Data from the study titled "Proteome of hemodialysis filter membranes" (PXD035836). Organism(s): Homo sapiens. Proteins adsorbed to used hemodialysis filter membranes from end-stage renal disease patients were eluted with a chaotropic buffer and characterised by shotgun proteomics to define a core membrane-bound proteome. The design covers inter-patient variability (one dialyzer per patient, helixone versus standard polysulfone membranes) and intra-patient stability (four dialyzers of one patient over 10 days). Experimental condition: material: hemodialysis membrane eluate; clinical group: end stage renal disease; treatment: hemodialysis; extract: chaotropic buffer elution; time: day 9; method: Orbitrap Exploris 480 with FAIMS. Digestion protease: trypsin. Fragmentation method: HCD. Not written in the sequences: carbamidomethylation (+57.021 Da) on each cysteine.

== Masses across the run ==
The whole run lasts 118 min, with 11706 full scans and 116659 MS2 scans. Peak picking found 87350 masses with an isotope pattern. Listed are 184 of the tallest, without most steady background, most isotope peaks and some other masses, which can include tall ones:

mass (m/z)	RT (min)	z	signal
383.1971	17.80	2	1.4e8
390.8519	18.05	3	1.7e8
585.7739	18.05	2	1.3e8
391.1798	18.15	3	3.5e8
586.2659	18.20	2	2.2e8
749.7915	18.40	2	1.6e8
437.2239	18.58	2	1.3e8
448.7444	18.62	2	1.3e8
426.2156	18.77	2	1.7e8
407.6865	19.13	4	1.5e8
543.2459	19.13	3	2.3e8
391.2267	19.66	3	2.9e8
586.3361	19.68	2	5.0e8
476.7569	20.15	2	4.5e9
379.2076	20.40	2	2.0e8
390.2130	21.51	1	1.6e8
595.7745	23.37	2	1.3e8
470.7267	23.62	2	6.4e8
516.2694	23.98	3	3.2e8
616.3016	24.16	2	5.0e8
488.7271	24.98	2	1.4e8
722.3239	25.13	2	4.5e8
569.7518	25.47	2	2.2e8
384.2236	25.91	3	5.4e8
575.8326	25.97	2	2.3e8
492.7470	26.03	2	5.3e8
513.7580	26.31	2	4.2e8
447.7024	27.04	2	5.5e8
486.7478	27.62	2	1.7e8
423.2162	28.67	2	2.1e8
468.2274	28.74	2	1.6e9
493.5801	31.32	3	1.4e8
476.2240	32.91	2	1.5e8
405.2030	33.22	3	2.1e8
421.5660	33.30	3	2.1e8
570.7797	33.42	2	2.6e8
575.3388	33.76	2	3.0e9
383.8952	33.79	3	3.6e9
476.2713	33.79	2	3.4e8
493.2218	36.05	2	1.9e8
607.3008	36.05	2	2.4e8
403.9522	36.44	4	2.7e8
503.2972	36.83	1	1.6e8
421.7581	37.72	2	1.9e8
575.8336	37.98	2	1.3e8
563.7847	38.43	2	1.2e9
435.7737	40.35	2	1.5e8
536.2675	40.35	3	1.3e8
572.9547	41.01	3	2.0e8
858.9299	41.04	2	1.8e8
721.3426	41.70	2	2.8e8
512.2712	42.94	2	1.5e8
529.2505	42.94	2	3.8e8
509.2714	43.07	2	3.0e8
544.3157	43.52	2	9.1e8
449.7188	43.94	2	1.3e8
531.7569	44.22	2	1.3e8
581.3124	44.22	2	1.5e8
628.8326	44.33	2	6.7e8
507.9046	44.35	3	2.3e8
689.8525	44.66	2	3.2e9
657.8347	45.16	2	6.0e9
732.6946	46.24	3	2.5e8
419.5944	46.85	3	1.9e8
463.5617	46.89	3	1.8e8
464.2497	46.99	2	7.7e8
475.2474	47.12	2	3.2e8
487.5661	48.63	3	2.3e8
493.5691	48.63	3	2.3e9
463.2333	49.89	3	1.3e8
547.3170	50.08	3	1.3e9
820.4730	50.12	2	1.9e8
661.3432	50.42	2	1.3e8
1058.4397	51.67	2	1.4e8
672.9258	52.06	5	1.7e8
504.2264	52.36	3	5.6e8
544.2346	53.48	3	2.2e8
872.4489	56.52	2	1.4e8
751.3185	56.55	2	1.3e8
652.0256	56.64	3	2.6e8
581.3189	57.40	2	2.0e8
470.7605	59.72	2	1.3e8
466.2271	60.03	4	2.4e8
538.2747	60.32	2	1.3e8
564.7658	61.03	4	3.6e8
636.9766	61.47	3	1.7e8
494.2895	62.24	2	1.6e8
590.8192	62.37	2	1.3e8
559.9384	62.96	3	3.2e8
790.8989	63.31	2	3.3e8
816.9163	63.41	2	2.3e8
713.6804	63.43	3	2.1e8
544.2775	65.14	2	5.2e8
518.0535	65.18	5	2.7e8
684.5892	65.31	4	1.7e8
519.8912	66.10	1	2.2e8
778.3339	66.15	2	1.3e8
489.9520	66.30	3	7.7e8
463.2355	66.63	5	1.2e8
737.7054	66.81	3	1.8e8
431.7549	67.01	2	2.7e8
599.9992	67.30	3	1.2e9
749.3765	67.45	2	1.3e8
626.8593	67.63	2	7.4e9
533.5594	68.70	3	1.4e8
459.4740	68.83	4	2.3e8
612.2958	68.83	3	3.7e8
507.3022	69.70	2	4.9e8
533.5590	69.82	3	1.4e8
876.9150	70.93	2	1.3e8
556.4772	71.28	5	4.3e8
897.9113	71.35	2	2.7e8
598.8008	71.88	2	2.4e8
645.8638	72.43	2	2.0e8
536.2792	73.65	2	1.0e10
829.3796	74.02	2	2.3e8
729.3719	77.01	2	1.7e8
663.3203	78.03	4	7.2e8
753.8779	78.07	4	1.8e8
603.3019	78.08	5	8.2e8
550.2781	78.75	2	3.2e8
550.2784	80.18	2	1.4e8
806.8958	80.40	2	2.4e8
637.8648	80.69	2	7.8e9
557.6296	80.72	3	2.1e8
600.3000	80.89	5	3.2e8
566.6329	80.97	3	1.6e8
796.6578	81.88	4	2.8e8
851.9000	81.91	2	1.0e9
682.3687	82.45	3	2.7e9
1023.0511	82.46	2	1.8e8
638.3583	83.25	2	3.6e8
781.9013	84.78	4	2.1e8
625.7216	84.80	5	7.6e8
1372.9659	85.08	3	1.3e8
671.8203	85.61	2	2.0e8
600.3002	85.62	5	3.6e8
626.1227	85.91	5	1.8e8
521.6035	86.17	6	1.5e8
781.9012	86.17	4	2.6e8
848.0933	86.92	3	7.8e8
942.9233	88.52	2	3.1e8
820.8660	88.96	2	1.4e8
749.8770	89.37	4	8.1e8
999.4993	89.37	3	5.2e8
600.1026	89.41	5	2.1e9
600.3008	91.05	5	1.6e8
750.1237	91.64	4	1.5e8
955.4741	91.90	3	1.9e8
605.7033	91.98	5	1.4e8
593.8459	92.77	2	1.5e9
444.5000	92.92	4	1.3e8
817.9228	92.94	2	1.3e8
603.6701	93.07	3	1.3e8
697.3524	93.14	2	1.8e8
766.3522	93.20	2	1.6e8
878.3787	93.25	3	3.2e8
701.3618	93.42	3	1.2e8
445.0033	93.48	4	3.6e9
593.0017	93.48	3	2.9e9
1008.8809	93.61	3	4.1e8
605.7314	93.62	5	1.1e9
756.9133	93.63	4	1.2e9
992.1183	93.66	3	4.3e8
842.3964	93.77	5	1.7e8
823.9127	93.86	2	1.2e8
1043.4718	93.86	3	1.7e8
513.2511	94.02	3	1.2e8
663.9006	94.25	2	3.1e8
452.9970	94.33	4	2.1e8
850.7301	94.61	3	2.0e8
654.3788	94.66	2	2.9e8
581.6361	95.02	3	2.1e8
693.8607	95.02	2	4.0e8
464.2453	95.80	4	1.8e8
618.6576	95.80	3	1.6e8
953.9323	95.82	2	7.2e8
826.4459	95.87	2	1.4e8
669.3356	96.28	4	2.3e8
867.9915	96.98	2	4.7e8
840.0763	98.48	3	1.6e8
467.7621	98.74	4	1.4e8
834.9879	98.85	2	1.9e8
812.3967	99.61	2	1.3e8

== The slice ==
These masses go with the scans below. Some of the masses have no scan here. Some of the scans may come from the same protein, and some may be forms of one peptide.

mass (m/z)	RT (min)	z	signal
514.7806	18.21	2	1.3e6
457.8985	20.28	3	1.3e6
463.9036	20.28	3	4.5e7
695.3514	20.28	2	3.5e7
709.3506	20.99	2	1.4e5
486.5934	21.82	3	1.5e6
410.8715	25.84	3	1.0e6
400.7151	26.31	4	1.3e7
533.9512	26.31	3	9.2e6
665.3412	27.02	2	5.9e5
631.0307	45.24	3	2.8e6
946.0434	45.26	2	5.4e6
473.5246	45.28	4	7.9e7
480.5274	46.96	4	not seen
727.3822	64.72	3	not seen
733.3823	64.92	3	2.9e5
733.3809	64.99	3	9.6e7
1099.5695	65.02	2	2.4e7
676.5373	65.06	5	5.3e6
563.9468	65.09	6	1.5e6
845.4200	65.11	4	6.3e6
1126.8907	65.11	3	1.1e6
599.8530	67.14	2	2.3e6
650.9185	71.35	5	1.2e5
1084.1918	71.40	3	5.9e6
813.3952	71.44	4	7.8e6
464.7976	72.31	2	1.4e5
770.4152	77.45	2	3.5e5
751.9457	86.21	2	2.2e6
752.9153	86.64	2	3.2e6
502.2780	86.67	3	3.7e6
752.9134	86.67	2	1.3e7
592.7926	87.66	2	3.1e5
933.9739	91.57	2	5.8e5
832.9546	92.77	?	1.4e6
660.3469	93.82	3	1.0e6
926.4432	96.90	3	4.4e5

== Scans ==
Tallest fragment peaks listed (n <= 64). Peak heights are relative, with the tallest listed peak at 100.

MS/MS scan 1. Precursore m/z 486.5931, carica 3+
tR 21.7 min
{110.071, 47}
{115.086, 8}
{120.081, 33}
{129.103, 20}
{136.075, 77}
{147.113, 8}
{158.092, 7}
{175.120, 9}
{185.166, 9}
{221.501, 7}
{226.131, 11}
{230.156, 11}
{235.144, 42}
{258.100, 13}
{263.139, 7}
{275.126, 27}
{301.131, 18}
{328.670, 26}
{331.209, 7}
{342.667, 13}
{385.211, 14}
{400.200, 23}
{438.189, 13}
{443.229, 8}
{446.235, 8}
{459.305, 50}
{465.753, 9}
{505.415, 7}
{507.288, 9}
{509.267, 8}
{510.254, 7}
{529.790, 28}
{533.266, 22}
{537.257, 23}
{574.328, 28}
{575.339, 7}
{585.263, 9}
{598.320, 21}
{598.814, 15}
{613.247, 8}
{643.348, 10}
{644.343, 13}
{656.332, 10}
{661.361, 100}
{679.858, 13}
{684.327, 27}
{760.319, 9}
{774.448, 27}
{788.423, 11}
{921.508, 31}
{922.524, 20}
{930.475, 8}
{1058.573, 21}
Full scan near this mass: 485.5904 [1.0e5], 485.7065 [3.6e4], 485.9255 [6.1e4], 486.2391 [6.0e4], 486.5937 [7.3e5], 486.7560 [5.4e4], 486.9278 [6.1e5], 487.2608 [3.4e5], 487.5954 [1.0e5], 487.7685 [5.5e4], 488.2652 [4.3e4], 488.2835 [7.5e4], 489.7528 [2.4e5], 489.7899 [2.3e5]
Call: VYHHFISDGVRK (near certain)
Protein: Complement C3 (C3, P01024)
Fragment ions: 147.113 y1 | 459.305 y4 | 230.156 y4++ | 574.328 y5 | 661.361 y6 | 774.448 y7 | 921.508 y8 | 1058.573 y9 | 529.790 y9++ | 598.320 y10++ | 679.858 y11++ | 263.139 b2 | 400.200 b3 | 537.257 b4 | 684.327 b5 | 342.667 b5++ | 656.332 b11++ | 129.103 y1-H2O | 643.348 y6-H2O | 644.343 y6-NH3 | 235.144 a2 | 275.126 internal-HH | 301.131 internal-YH | 438.189 internal-YHH | 110.071 imm. H | 120.081 imm. F | 136.075 imm. Y

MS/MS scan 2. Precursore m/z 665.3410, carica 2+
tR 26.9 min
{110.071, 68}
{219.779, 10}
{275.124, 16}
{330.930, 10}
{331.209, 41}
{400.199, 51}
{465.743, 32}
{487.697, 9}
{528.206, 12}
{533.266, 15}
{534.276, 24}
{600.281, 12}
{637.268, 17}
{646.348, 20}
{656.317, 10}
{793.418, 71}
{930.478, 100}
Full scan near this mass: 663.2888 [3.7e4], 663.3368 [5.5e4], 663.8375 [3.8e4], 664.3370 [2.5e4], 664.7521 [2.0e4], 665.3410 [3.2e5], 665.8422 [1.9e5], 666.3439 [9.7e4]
Against scan 1, this peptide measures about 128.09 Da lighter. The peaks in common include scan 1's b3. Shifted by that mass: that scan's y4 to 331.209 (y3 here), y6 to 533.266 (y5 here), y7 to 646.348 (y6 here), y8 to 793.418 (y7 here), y9 to 930.478 (y8 here).
Call: VYHHFISDGVR (near certain)
Protein: Complement C3 (C3, P01024)
Fragment ions: 331.209 y3 | 533.266 y5 | 646.348 y6 | 793.418 y7 | 930.478 y8 | 465.743 y8++ | 534.276 y9++ | 400.199 b3 | 275.124 internal-HH | 110.071 imm. H

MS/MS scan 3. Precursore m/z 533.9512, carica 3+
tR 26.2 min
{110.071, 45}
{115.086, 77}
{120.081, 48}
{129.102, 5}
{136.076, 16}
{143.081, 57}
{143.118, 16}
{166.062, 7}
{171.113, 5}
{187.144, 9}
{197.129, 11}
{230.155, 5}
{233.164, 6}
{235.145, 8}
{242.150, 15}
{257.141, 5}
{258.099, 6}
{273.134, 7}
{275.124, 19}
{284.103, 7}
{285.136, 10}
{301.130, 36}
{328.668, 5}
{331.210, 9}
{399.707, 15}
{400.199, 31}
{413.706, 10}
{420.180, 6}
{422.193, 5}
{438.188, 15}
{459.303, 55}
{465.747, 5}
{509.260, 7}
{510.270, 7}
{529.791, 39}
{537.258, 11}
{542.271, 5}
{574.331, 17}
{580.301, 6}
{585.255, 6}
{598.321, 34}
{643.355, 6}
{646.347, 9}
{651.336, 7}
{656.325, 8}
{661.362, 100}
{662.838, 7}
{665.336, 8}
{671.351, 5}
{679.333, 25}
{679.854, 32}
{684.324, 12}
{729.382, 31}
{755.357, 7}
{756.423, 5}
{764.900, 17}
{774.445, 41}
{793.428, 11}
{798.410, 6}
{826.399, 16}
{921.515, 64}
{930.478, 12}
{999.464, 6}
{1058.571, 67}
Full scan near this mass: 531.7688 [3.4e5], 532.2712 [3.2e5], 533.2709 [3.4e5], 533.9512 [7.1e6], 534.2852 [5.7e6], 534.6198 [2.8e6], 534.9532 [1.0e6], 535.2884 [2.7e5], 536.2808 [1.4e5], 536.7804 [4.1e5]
Against scan 1, the neutral mass is about 142.07 Da heavier. The peaks in common include that scan's y5, y6, y7, y8, y9, y9++, y10++ and y11++. Moved by the same mass, divided by the ion's charge: scan 1's b3 to 542.271 (b5 here), b4 to 679.333 (b6 here), b5 to 826.399 (b7 here), b5++ to 413.706 (b7++ here).
Call: AAVYHHFISDGVRK (near certain)
Protein: Complement C3 (C3, P01024)
Fragment ions: 459.303 y4 | 230.155 y4++ | 574.331 y5 | 661.362 y6 | 774.445 y7 | 921.515 y8 | 1058.571 y9 | 529.791 y9++ | 598.321 y10++ | 679.854 y11++ | 729.382 y12++ | 764.900 y13++ | 510.270 y13+++ | 143.081 b2 | 242.150 b3 | 542.271 b5 | 679.333 b6 | 826.399 b7 | 413.706 b7++ | 129.102 y1-H2O | 643.355 y6-H2O | 115.086 a2 | 651.336 a6 | 143.118 internal-AV-CO | 171.113 internal-AV | 257.141 internal-HF-CO | 273.134 internal-YH-CO | 275.124 internal-HH | 285.136 internal-HF | 301.130 internal-YH | 400.199 internal-VYH | 422.193 internal-HHF | 438.188 internal-YHH | 537.258 internal-VYHH | 585.255 internal-YHHF | 110.071 imm. H | 120.081 imm. F | 136.076 imm. Y

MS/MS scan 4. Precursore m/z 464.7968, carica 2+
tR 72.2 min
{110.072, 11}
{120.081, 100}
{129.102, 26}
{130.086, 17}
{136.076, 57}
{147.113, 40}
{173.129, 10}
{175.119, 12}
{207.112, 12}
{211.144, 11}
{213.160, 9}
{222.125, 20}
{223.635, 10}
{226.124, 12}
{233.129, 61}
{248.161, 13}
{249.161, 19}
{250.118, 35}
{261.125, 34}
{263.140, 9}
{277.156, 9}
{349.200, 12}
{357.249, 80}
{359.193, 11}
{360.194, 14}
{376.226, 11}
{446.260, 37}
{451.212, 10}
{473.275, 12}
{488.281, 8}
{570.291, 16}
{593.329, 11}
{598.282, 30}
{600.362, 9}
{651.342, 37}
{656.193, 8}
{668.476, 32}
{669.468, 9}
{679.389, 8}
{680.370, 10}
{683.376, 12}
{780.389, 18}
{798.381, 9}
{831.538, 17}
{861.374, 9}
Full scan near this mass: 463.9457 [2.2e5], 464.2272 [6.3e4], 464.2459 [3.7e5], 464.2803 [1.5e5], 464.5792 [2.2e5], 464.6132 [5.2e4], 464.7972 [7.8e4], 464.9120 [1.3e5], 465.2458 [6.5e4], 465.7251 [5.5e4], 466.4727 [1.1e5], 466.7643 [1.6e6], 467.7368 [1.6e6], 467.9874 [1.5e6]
Call: PYVIVPLK (near certain)
Protein: Complement C3 (C3, P01024)
Fragment ions: 147.113 y1 | 357.249 y3 | 668.476 y6 | 831.538 y7 | 261.125 b2 | 360.194 b3 | 473.275 b4 | 129.102 y1-H2O | 130.086 y1-NH3 | 233.129 a2 | 376.226 internal-YVI | 136.076 imm. Y

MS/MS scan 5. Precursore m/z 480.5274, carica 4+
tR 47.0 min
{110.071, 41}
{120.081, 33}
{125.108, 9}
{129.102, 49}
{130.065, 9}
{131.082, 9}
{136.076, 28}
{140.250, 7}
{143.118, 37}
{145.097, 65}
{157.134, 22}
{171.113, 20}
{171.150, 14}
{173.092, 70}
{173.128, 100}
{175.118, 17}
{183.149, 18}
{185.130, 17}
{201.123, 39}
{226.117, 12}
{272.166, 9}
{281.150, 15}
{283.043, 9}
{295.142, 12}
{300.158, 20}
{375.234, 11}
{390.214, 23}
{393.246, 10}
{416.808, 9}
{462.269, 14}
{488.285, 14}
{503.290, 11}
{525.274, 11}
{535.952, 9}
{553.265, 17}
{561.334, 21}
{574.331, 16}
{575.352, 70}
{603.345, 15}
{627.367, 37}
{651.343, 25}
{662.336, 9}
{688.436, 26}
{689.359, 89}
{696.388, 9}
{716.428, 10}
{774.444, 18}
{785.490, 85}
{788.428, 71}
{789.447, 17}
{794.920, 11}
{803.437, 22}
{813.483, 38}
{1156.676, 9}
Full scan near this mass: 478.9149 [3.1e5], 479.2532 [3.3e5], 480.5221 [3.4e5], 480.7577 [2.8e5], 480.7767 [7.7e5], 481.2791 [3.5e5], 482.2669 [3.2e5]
Call: LSINTHPS[+27.9949]QKPLSITVR (likely) or LSINTHPSQK[+27.9949]PLSITVR (long shot)
Protein: Complement C3 (C3, P01024), if the peptide is right
Fragment ions (first sequence): 175.118 y1 | 375.234 y3 | 575.352 y5 | 688.436 y6 | 785.490 y7 | 393.246 y7++ | 1156.676 y10 | 627.367 y11++ | 803.437 y14++ | 535.952 y14+++ | 201.123 b2 | 794.920 y14-NH3++ | 173.128 a2 | 110.071 imm. H

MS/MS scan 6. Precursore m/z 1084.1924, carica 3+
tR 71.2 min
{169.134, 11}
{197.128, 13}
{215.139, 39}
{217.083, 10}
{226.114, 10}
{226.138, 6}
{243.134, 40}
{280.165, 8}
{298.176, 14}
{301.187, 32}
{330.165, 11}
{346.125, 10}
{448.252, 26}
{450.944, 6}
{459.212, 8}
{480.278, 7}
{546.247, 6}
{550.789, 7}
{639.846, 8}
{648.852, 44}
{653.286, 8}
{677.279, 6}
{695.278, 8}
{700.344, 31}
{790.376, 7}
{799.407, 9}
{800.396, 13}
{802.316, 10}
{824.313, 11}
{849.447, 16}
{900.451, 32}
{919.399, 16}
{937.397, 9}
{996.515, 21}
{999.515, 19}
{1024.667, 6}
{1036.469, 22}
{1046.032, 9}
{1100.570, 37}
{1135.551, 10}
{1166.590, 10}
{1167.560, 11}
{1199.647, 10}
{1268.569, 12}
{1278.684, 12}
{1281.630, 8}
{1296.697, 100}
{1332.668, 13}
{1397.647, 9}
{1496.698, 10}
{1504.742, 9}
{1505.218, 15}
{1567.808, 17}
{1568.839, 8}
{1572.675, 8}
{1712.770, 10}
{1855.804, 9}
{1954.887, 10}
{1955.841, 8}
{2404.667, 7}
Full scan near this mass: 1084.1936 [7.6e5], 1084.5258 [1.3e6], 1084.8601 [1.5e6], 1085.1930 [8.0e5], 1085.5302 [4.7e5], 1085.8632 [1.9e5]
Call: LESEETMVLEAHDAQGDVPVTVTVHDFPGK (near certain)
Protein: Complement C3 (C3, P01024)
Fragment ions: 301.187 y3 | 448.252 y4 | 700.344 y6 | 799.407 y7 | 900.451 y8 | 999.515 y9 | 1100.570 y10 | 550.789 y10++ | 1199.647 y11 | 1296.697 y12 | 648.852 y12++ | 1567.808 y15 | 1166.590 y22++ | 1281.630 y24++ | 1504.742 y28++ | 243.134 b2 | 330.165 b3 | 459.212 b4 | 919.399 b8 | 1855.804 b17 | 1954.887 b18 | 546.247 y5-NH3 | 1278.684 y12-H2O | 639.846 y12-H2O++ | 802.316 b7-H2O | 1167.560 b22-NH3++ | 215.139 a2 | 169.134 internal-VP-CO | 197.128 internal-VP | 217.083 internal-ES | 280.165 internal-PVT-H2O | 298.176 internal-PVT | 346.125 internal-ESE

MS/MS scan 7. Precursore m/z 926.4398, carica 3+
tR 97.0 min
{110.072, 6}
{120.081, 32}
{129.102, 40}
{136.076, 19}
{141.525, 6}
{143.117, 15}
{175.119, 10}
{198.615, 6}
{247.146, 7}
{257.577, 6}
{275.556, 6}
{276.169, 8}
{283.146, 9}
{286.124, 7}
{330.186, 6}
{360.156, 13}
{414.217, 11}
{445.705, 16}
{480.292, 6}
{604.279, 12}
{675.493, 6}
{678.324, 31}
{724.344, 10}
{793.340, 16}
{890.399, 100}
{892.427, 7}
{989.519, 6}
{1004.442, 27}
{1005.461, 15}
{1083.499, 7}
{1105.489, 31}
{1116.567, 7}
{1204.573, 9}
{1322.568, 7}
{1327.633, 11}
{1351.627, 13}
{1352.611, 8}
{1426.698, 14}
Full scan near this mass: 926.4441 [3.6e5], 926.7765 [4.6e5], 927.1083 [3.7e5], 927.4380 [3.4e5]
Call: YFKPGMPFDLMVFVTNPDGS[+27.9949]PAYR (long shot)
Protein: Complement C3 (C3, P01024), if the peptide is right
Fragment ions: 175.119 y1 | 678.324 y6 | 793.340 y7 | 890.399 y8 | 445.705 y8++ | 1004.442 y9 | 1105.489 y10 | 1204.573 y11 | 1351.627 y12 | 724.344 b6 | 1083.499 b9 | 1327.633 b11 | 1426.698 b12 | 604.279 y5-NH3 | 283.146 a2 | 247.146 internal-VF | 276.169 internal-FK | 286.124 internal-PGM | 360.156 internal-PFD | 414.217 internal-KPGM | 120.081 imm. F | 136.076 imm. Y

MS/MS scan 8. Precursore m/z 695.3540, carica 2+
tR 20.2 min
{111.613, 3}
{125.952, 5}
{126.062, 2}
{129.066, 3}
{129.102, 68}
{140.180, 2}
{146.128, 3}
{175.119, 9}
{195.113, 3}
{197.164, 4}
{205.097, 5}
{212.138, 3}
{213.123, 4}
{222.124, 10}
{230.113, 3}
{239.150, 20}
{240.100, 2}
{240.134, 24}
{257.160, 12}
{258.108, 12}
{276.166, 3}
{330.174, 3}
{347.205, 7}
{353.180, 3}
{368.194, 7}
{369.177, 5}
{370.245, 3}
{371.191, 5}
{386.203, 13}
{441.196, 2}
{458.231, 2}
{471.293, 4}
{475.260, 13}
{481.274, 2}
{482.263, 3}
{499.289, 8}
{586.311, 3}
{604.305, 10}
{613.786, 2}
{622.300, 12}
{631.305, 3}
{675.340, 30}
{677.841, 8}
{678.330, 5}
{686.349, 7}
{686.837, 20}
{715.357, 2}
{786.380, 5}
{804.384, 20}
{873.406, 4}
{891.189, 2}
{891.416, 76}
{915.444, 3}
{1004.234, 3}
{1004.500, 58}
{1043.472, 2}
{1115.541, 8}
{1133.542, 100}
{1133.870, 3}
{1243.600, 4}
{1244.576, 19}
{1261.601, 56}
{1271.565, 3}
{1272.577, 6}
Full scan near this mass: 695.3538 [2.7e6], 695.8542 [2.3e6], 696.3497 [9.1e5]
Call: KQELSEAEQATR (near certain)
Protein: Complement C3 (C3, P01024)
Fragment ions: 175.119 y1 | 276.166 y2 | 347.205 y3 | 475.260 y4 | 604.305 y5 | 675.340 y6 | 804.384 y7 | 891.416 y8 | 1004.500 y9 | 1133.542 y10 | 1261.601 y11 | 631.305 y11++ | 257.160 b2 | 386.203 b3 | 499.289 b4 | 586.311 b5 | 715.357 b6 | 915.444 b8 | 458.231 b8++ | 330.174 y3-NH3 | 786.380 y7-H2O | 873.406 y8-H2O | 1115.541 y10-H2O | 1243.600 y11-H2O | 1244.576 y11-NH3 | 622.300 y11-H2O++ | 239.150 b2-H2O | 240.134 b2-NH3 | 368.194 b3-H2O | 369.177 b3-NH3 | 481.274 b4-H2O | 482.263 b4-NH3 | 471.293 a4 | 686.349 p-H2O++ | 686.837 p-NH3++ | 230.113 internal-QE-CO | 240.100 internal-QE-H2O | 258.108 internal-QE | 353.180 internal-QEL-H2O | 371.191 internal-QEL

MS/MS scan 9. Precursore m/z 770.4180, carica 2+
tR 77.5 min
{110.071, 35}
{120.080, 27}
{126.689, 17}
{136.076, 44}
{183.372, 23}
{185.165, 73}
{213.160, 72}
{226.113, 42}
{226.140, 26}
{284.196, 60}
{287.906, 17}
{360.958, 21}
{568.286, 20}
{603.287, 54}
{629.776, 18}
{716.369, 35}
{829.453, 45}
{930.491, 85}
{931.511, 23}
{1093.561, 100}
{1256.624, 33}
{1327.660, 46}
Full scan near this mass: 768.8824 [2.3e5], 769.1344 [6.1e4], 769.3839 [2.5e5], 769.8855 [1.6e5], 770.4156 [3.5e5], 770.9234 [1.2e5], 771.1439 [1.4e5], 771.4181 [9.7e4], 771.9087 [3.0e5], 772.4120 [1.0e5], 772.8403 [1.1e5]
Call: LVAYYTLIGAS[+27.9949]GQR (likely)
Protein: Complement C3 (C3, P01024), if the peptide is right
Fragment ions: 603.287 y6 | 716.369 y7 | 829.453 y8 | 930.491 y9 | 1093.561 y10 | 1256.624 y11 | 1327.660 y12 | 213.160 b2 | 284.196 b3 | 185.165 a2 | 136.076 imm. Y

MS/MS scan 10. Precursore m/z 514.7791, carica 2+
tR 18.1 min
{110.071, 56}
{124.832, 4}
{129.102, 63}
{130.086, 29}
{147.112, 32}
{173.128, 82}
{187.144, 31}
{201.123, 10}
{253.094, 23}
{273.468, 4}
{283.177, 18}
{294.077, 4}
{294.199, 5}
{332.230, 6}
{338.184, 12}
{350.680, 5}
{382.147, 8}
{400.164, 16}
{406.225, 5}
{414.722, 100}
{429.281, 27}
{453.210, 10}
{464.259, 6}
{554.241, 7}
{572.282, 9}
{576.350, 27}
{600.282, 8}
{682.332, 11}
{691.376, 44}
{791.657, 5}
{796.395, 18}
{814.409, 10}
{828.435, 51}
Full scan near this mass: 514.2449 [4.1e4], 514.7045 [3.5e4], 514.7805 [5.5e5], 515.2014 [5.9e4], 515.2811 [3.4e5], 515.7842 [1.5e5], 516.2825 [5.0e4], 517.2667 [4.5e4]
Call: TVHDFPGKK (near certain)
Protein: Complement C3 (C3, P01024)
Fragment ions: 147.112 y1 | 332.230 y3 | 429.281 y4 | 576.350 y5 | 691.376 y6 | 828.435 y7 | 414.722 y7++ | 464.259 y8++ | 201.123 b2 | 338.184 b3 | 453.210 b4 | 600.282 b5 | 129.102 y1-H2O | 130.086 y1-NH3 | 173.128 a2 | 572.282 a5 | 253.094 internal-HD | 283.177 internal-PGK | 400.164 internal-HDF | 110.071 imm. H

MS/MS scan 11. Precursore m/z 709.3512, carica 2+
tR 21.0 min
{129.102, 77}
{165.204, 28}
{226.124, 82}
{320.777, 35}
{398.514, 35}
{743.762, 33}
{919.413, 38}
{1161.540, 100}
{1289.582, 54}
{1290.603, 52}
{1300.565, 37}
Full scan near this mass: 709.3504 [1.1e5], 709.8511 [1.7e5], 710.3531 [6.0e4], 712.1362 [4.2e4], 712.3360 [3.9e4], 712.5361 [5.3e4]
Call: KQELS[+27.9949]EAEQATR (long shot) or KQELSEAEQAT[+27.9949]R (long shot)
Protein: Complement C3 (C3, P01024), if the peptide is right
Fragment ions (first sequence): 919.413 y8 | 1161.540 y10 | 1289.582 y11

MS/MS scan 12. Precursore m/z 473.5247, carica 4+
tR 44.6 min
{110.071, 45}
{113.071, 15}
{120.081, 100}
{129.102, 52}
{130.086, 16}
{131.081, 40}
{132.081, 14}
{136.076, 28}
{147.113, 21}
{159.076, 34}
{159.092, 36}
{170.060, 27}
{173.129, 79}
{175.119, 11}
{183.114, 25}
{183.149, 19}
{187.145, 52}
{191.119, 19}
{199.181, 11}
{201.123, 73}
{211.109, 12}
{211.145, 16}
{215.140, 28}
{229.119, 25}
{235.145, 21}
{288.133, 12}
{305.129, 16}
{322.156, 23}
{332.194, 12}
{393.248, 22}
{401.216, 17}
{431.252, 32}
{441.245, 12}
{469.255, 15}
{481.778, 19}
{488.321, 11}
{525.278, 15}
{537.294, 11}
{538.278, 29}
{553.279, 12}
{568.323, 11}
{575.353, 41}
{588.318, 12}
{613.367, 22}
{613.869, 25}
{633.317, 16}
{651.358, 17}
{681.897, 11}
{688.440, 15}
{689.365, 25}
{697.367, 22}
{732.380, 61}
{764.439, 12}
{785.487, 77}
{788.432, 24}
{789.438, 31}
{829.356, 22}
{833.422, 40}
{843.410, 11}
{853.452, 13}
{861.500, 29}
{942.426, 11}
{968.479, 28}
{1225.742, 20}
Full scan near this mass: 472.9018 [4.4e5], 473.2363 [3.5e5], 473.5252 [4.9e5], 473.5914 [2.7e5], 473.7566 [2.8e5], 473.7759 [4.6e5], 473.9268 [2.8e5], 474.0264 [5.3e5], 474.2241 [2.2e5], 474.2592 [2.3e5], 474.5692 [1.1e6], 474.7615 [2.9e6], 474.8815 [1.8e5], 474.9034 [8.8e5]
Call: LSINTHPSQKPLSITVR (near certain)
Protein: Complement C3 (C3, P01024)
Fragment ions: 175.119 y1 | 488.321 y4 | 575.353 y5 | 688.440 y6 | 785.487 y7 | 393.248 y7++ | 1225.742 y11 | 613.367 y11++ | 681.897 y12++ | 789.438 y14++ | 201.123 b2 | 183.114 b2-H2O | 833.422 b8-NH3 | 173.129 a2 | 441.245 internal-PSQK | 110.071 imm. H | 613.869 y11++ 13C

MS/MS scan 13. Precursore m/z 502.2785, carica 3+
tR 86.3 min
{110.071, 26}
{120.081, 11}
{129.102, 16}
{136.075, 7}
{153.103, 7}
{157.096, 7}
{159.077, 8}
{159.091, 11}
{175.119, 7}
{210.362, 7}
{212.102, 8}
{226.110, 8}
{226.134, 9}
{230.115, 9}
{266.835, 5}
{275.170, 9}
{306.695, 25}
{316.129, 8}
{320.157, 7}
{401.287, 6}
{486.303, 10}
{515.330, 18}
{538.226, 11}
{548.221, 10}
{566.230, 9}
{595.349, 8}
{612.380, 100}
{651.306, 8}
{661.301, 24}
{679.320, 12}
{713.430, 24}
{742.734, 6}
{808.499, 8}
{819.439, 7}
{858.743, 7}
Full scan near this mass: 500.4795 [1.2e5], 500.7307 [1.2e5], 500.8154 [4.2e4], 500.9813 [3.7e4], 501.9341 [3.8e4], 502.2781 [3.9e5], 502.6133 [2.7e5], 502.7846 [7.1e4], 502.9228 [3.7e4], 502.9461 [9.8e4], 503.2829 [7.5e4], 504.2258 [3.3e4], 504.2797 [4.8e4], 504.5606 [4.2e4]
Call: SPMYSIITPNILR (near certain)
Protein: Complement C3 (C3, P01024)
Fragment ions: 175.119 y1 | 401.287 y3 | 515.330 y4 | 612.380 y5 | 306.695 y5++ | 713.430 y6 | 595.349 y10++ | 316.129 b3 | 566.230 b5 | 679.320 b6 | 808.499 y7-H2O | 548.221 b5-H2O | 661.301 b6-H2O | 157.096 a2 | 212.102 internal-PN | 136.075 imm. Y

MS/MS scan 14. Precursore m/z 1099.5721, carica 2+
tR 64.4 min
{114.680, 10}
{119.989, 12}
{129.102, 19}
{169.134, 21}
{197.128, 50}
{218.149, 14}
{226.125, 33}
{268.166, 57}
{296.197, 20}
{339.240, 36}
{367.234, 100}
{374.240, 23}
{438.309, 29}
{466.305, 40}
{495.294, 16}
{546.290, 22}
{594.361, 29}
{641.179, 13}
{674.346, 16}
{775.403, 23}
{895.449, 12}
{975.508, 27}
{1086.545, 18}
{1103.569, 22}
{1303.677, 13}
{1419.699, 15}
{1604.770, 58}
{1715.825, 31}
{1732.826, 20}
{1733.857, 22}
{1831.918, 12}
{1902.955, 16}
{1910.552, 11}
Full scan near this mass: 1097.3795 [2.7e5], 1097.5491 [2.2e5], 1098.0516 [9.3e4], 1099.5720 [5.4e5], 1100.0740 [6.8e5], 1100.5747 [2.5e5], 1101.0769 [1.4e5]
Call: VPVAVQGEDTVQSLTQGDGVAK (near certain)
Protein: Complement C3 (C3, P01024)
Fragment ions: 218.149 y2 | 374.240 y4 | 546.290 y6 | 674.346 y7 | 775.403 y8 | 975.508 y10 | 1103.569 y11 | 1303.677 y13 | 1604.770 y16 | 1732.826 y17 | 1831.918 y18 | 1902.955 y19 | 197.128 b2 | 296.197 b3 | 367.234 b4 | 466.305 b5 | 594.361 b6 | 895.449 b9 | 129.102 y1-H2O | 1086.545 y11-NH3 | 1715.825 y17-NH3 | 169.134 a2 | 339.240 a4 | 438.309 a5 | 268.166 internal-PVA | 495.294 internal-PVAVQ

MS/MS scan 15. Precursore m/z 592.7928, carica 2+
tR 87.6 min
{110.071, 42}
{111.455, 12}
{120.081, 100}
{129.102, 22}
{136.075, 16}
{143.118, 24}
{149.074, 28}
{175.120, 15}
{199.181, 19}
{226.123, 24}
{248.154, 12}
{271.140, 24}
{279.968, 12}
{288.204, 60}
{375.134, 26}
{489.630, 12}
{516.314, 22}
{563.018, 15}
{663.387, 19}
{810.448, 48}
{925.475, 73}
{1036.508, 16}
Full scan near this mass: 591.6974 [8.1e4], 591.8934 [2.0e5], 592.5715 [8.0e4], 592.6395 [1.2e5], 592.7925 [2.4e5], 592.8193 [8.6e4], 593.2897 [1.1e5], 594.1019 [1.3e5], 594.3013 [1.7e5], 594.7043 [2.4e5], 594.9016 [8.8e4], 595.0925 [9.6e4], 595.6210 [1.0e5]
Call: MQDFFIDLR (near certain)
Protein: Complement C3 (C3, P01024)
Fragment ions: 175.120 y1 | 288.204 y2 | 516.314 y4 | 663.387 y5 | 810.448 y6 | 925.475 y7 | 375.134 b3 | 1036.508 y8-NH3 | 120.081 imm. F

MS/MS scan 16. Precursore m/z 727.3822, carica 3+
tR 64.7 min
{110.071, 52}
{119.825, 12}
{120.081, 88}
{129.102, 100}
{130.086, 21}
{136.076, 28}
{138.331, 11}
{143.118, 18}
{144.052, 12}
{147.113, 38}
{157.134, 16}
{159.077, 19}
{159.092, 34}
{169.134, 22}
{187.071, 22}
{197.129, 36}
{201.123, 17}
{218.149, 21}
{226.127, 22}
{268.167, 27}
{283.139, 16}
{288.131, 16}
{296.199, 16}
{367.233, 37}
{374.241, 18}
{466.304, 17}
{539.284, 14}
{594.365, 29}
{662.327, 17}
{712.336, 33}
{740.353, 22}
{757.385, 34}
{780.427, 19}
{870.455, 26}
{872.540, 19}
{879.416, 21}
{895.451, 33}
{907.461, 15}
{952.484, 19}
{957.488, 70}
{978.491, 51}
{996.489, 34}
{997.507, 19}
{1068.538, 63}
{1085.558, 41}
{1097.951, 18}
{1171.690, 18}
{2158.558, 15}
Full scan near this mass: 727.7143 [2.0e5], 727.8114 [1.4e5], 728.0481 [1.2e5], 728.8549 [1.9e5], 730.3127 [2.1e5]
Compared with scan 14, the neutral mass is about 18.00 Da lighter. Shared peaks include scan 14's b2, b3, b4, b5, b6, b9, y2 and y4. Moved by the same mass: scan 14's y8 to 757.385, y10 to 957.488, y11 to 1085.558.
Call: VPVAVQGEDTVQSLT[-18.0106]QGDGVAK (toss-up) or VPVAVQGEDTVQSLTQGD[-18.0106]GVAK (long shot)
Protein: Complement C3 (C3, P01024)
Fragment ions (first sequence): 147.113 y1 | 218.149 y2 | 374.241 y4 | 757.385 y8 | 870.455 y9 | 957.488 y10 | 1085.558 y11 | 907.461 y18++ | 197.129 b2 | 296.199 b3 | 367.233 b4 | 466.304 b5 | 594.365 b6 | 780.427 b8 | 895.451 b9 | 996.489 b10 | 129.102 y1-H2O | 130.086 y1-NH3 | 201.123 y2-NH3 | 740.353 y8-NH3 | 1068.538 y11-NH3 | 978.491 b10-H2O | 169.134 a2 | 159.077 internal-GE-CO | 187.071 internal-GE | 268.167 internal-PVA

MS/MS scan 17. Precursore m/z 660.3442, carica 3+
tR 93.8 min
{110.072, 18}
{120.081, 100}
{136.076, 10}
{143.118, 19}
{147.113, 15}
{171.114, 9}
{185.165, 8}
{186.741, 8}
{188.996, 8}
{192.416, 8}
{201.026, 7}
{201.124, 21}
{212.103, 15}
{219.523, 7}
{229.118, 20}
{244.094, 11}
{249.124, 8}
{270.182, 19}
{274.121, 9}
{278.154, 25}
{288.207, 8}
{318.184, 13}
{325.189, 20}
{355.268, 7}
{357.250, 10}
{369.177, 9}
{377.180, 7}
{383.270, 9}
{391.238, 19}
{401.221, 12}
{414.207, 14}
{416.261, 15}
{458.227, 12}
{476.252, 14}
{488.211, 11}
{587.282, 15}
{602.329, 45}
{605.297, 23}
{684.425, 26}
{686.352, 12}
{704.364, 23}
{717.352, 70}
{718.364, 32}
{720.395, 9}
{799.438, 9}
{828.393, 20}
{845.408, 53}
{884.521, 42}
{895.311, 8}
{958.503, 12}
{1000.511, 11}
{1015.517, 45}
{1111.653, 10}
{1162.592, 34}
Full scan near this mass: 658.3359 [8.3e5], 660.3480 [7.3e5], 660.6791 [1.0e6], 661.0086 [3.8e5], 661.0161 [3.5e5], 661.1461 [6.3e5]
Call: VEGTAFVIFGIQDGEQRI (near certain)
Protein: Complement C3 (C3, P01024)
Fragment ions: 288.207 y2 | 416.261 y3 | 602.329 y5 | 717.352 y6 | 845.408 y7 | 958.503 y8 | 1015.517 y9 | 1162.592 y10 | 229.118 b2 | 458.227 b5 | 605.297 b6 | 704.364 b7 | 828.393 y7-NH3 | 414.207 y7-H2O++ | 369.177 b4-H2O | 587.282 b6-H2O | 686.352 b7-H2O | 799.438 b8-H2O | 201.124 a2 | 143.118 internal-GI-CO | 171.114 internal-GI | 244.094 internal-QD | 318.184 internal-AFV | 377.180 internal-GTAF | 120.081 imm. F

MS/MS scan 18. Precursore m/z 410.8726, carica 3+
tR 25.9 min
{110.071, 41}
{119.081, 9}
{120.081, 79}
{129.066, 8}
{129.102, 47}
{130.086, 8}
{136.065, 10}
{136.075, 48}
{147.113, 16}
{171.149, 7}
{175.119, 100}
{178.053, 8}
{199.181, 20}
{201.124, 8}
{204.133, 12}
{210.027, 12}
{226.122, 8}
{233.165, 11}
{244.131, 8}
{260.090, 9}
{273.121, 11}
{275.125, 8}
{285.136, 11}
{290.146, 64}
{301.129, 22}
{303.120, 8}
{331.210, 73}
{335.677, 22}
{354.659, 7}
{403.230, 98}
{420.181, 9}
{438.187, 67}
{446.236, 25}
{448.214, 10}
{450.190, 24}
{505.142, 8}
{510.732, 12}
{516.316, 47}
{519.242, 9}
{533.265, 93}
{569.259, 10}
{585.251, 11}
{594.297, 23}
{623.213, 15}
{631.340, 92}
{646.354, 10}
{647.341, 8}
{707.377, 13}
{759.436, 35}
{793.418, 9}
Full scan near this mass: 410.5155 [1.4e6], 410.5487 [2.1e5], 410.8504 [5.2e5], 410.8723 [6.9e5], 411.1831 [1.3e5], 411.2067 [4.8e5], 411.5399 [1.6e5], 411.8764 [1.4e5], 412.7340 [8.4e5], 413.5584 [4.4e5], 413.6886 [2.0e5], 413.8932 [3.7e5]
Compared with scan 2, the neutral mass is about 99.07 Da lighter. Recurring here: that scan's y3, y5, y6 and y7. Moved by the same mass: that scan's b3 to 301.129 (b2 here).
Call: YHHFISDGVR (near certain)
Protein: Complement C3 (C3, P01024)
Fragment ions: 175.119 y1 | 331.210 y3 | 446.236 y4 | 533.265 y5 | 646.354 y6 | 793.418 y7 | 301.129 b2 | 438.187 b3 | 585.251 b4 | 420.181 b3-H2O | 201.124 internal-IS | 275.125 internal-HH | 285.136 internal-HF | 110.071 imm. H | 120.081 imm. F | 136.075 imm. Y

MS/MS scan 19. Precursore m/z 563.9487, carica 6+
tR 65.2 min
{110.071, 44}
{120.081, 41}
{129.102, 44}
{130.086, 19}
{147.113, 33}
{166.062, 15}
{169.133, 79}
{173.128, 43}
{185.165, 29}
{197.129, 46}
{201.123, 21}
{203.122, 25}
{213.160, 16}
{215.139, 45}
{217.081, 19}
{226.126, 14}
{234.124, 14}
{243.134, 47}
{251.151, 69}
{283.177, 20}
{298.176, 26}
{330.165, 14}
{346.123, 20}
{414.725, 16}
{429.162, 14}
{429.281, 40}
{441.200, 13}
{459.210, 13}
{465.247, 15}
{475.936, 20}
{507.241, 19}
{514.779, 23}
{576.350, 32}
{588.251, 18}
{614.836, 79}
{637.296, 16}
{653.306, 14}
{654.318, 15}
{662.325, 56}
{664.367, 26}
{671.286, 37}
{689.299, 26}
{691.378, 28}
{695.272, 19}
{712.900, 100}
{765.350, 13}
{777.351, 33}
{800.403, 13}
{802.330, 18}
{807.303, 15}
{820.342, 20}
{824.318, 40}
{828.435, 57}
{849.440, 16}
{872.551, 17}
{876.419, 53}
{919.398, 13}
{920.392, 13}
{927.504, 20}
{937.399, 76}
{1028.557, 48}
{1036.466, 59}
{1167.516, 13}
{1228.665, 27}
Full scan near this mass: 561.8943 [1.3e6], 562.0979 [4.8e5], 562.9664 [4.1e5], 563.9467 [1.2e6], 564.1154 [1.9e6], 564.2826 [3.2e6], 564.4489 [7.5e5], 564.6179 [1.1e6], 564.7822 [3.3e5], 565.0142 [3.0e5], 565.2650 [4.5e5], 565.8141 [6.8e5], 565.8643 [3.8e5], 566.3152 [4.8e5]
Against scan 6, the neutral mass is about 128.09 Da heavier. Shared peaks include scan 6's b2, b3, b4 and b8. Moved by the same mass: scan 6's y3 to 429.281 (y4 here), y4 to 576.350 (y5 here), y6 to 828.435 (y7 here), y7 to 927.504 (y8 here), y8 to 1028.557 (y9 here).
Call: LESEETMVLEAHDAQGDVPVTVTVHDFPGKK (near certain)
Protein: Complement C3 (C3, P01024)
Fragment ions: 147.113 y1 | 429.281 y4 | 576.350 y5 | 691.378 y6 | 828.435 y7 | 414.725 y7++ | 927.504 y8 | 1028.557 y9 | 514.779 y9++ | 1228.665 y11 | 614.836 y11++ | 664.367 y12++ | 712.900 y13++ | 243.134 b2 | 330.165 b3 | 459.210 b4 | 588.251 b5 | 689.299 b6 | 820.342 b7 | 919.398 b8 | 129.102 y1-H2O | 130.086 y1-NH3 | 441.200 b4-H2O | 671.286 b6-H2O | 802.330 b7-H2O | 215.139 a2 | 169.133 internal-VP-CO | 173.128 internal-VT-CO | 185.165 internal-VL-CO | 197.129 internal-VP | 201.123 internal-VT | 213.160 internal-VL | 217.081 internal-ES | 283.177 internal-PGK | 298.176 internal-PVT | 346.123 internal-ESE | 110.071 imm. H | 120.081 imm. F

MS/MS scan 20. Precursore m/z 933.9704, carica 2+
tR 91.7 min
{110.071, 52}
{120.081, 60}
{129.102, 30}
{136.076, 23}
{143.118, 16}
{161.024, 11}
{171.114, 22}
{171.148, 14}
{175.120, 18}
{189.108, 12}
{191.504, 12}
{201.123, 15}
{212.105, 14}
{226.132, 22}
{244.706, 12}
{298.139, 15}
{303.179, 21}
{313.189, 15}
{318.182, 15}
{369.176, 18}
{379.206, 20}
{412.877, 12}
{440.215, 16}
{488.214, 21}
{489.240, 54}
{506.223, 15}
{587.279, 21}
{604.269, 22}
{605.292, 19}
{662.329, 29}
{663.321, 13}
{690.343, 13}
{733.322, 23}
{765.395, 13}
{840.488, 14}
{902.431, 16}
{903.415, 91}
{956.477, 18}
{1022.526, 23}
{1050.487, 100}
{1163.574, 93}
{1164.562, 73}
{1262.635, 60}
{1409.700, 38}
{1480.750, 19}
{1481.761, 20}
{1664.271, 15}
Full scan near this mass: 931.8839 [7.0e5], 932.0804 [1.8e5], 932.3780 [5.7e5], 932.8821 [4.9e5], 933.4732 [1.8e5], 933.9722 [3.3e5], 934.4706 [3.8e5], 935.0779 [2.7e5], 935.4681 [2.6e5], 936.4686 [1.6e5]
Relative to scan 17, this peptide measures about 112.08 Da lighter. Shared peaks include that scan's b6. Moved by the same mass: scan 17's y7 to 733.322 (y6 here), y9 to 903.415 (y8 here), y10 to 1050.487 (y9 here).
Call: VEGTAFVIFGIQ[+0.9840]DGEQR (near certain)
Protein: Complement C3 (C3, P01024)
Fragment ions: 175.120 y1 | 303.179 y2 | 489.240 y4 | 604.269 y5 | 733.322 y6 | 903.415 y8 | 1050.487 y9 | 1163.574 y10 | 1262.635 y11 | 1409.700 y12 | 1480.750 y13 | 605.292 b6 | 369.176 b4-H2O | 440.215 b5-H2O | 587.279 b6-H2O | 201.123 a2 | 143.118 internal-GI-CO | 171.114 internal-GI | 318.182 internal-AFV | 120.081 imm. F | 1481.761 y13 13C

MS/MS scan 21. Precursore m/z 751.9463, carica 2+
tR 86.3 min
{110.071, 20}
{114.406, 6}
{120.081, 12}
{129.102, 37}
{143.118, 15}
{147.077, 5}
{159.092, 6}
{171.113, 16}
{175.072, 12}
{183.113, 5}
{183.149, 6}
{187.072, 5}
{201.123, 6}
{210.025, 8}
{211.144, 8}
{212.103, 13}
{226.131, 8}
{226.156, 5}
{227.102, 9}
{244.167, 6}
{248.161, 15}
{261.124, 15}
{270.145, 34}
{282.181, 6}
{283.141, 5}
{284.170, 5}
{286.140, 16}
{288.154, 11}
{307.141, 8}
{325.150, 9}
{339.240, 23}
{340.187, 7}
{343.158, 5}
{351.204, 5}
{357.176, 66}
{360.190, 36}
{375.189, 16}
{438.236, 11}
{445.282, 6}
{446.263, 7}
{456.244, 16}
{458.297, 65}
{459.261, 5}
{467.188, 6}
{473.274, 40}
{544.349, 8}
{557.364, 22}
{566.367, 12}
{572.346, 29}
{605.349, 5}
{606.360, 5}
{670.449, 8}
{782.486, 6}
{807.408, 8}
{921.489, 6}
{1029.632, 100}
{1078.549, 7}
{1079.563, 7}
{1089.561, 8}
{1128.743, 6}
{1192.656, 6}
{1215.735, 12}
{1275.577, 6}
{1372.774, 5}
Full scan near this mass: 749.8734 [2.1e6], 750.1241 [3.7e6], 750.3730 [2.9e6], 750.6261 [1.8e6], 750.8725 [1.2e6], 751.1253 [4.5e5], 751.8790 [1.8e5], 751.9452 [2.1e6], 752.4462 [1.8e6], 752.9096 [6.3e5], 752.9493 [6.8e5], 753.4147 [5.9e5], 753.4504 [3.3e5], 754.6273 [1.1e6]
Call: SSLSVPYVIVPLKT (near certain)
Protein: Complement C3 (C3, P01024)
Fragment ions: 248.161 y2 | 458.297 y4 | 557.364 y5 | 670.449 y6 | 1029.632 y9 | 1215.735 y11 | 175.072 b2 | 288.154 b3 | 375.189 b4 | 270.145 b3-H2O | 357.176 b4-H2O | 456.244 b5-H2O | 147.077 a2 | 183.113 internal-SL-H2O | 183.149 internal-PL-CO | 201.123 internal-SL | 211.144 internal-PL | 261.124 internal-PY | 339.240 internal-PLK | 360.190 internal-VPY | 459.261 internal-VPYV | 473.274 internal-PYVI | 572.346 internal-PYVIV

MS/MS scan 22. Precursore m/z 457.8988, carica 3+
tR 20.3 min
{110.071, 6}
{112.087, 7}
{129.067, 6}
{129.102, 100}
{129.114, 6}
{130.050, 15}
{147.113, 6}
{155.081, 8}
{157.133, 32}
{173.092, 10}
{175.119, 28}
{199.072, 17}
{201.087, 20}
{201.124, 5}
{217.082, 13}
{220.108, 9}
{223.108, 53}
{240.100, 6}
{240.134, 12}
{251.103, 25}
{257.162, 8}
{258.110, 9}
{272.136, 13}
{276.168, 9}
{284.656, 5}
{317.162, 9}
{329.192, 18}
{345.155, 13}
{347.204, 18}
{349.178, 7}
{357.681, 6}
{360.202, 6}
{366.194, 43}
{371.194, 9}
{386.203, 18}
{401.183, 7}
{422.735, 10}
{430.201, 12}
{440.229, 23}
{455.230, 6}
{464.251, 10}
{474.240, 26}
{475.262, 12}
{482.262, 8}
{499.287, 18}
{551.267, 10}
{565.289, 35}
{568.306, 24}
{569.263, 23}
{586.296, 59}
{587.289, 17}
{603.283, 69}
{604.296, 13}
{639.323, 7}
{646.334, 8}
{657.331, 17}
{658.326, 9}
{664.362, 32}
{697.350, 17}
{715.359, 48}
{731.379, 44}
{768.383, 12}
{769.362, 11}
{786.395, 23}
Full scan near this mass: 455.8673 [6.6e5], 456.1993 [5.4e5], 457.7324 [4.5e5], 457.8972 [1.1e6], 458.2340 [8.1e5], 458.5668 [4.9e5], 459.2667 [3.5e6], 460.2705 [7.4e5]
Against scan 8, this peptide measures about 18.02 Da lighter. Recurring here: that scan's b2, b3, b4, b6, y1, y2, y3 and y4. Moved by the same mass: that scan's y5 to 586.296, y6 to 657.331.
Call: KQELSEAE[-18.0106]QATR (very likely)
Protein: Complement C3 (C3, P01024)
Fragment ions: 175.119 y1 | 276.168 y2 | 347.204 y3 | 475.262 y4 | 586.296 y5 | 657.331 y6 | 257.162 b2 | 386.203 b3 | 499.287 b4 | 715.359 b6 | 786.395 b7 | 329.192 y3-H2O | 569.263 y5-NH3 | 639.323 y6-H2O | 240.134 b2-NH3 | 482.262 b4-NH3 | 568.306 b5-H2O | 284.656 b5-H2O++ | 697.350 b6-H2O | 349.178 b6-H2O++ | 768.383 b7-H2O | 371.194 internal-QEL | 112.087 imm. R-NH3 | 129.114 imm. R

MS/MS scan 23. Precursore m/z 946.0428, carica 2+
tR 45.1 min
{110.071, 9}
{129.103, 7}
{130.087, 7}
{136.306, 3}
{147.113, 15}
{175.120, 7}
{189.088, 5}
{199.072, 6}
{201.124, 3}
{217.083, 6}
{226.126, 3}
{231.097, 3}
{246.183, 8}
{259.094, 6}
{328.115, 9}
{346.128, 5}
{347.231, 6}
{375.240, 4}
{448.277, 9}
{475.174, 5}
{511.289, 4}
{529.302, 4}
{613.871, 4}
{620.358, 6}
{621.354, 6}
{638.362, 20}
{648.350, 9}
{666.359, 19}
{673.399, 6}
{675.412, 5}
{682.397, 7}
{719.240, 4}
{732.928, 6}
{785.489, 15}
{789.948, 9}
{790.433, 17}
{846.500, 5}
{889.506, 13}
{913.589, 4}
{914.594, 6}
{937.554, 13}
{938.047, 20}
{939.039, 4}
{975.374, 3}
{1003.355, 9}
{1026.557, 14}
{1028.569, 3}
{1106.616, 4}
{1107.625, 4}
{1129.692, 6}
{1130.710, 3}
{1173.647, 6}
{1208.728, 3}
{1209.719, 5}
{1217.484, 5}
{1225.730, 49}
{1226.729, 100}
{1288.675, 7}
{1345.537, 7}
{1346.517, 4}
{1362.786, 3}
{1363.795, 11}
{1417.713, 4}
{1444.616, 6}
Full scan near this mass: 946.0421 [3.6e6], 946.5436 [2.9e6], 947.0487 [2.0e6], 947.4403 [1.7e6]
Same neutral mass as scan 12, at another charge and at about the same time. Recurring here: scan 12's b2, y1, y7 and y11.
Call: LSINTHPSQKPLSITVR (near certain)
Protein: Complement C3 (C3, P01024)
Fragment ions: 175.120 y1 | 375.240 y3 | 785.489 y7 | 913.589 y8 | 1225.730 y11 | 1362.786 y12 | 889.506 y16++ | 201.124 b2 | 529.302 b5 | 666.359 b6 | 511.289 b5-H2O | 648.350 b6-H2O | 638.362 a6 | 110.071 imm. H
Another precursor seems to contribute: DTEEEDFHVDQVTTVK (2+, m/z 946.43): 147.113 y1 | 217.083 b2 | 246.183 y2 | 346.128 b3 | 347.231 y3 | 448.277 y4 | 675.412 y6 | 719.240 b6 | 790.433 y7 | 1026.557 y9 | 1417.713 y12

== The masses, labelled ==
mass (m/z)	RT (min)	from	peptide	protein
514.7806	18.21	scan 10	TVHDFPGKK	C3
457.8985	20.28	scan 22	KQELSEAE[-18.0106]QATR	C3
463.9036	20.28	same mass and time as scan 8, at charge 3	KQELSEAEQATR	C3
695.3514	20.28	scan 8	KQELSEAEQATR	C3
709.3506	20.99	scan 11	KQELS[+27.9949]EAEQATR (only a guess)	C3, if the peptide is right
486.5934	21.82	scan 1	VYHHFISDGVRK	C3
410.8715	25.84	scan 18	YHHFISDGVR	C3
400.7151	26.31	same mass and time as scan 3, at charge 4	AAVYHHFISDGVRK	C3
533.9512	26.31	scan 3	AAVYHHFISDGVRK	C3
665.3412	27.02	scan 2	VYHHFISDGVR	C3
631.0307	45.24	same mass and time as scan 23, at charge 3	LSINTHPSQKPLSITVR	C3
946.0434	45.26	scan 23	LSINTHPSQKPLSITVR	C3
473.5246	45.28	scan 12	LSINTHPSQKPLSITVR	C3
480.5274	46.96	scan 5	LSINTHPS[+27.9949]QKPLSITVR (uncertain)	C3, if the peptide is right
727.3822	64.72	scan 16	VPVAVQGEDTVQSLT[-18.0106]QGDGVAK (site uncertain)	C3
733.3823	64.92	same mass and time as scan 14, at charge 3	VPVAVQGEDTVQSLTQGDGVAK	C3
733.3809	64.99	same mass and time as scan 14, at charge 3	VPVAVQGEDTVQSLTQGDGVAK	C3
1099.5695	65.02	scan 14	VPVAVQGEDTVQSLTQGDGVAK	C3
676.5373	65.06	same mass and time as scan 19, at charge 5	LESEETMVLEAHDAQGDVPVTVTVHDFPGKK	C3
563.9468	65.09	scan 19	LESEETMVLEAHDAQGDVPVTVTVHDFPGKK	C3
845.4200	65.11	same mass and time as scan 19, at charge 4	LESEETMVLEAHDAQGDVPVTVTVHDFPGKK	C3
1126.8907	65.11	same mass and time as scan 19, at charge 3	LESEETMVLEAHDAQGDVPVTVTVHDFPGKK	C3
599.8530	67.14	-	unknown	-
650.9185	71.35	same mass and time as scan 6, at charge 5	LESEETMVLEAHDAQGDVPVTVTVHDFPGK	C3
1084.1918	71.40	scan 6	LESEETMVLEAHDAQGDVPVTVTVHDFPGK	C3
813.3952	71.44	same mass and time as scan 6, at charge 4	LESEETMVLEAHDAQGDVPVTVTVHDFPGK	C3
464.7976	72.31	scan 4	PYVIVPLK	C3
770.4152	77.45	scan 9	LVAYYTLIGAS[+27.9949]GQR (uncertain)	C3, if the peptide is right
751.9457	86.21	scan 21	SSLSVPYVIVPLKT	C3
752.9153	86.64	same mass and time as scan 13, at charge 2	SPMYSIITPNILR	C3
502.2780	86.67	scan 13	SPMYSIITPNILR	C3
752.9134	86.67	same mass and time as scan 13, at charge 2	SPMYSIITPNILR	C3
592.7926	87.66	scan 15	MQDFFIDLR	C3
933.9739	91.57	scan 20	VEGTAFVIFGIQ[+0.9840]DGEQR	C3
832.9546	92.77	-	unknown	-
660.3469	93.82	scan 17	VEGTAFVIFGIQDGEQRI	C3
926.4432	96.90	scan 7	YFKPGMPFDLMVFVTNPDGS[+27.9949]PAYR (only a guess)	C3, if the peptide is right

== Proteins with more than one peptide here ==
- Scans 1, 2, 3, 4, 6, 8, 10, 12, 13, 14, 15, 16, 17, 18, 19, 20, 21, 22 and 23: 16 peptides of Complement C3 (C3, P01024). These scans cover residues 23-66, 265-282, 387-425, 428-439, 826-834, 892-905 and 914-927 of its 1663 residues. Scans 5, 7, 9 and 11 may belong here too.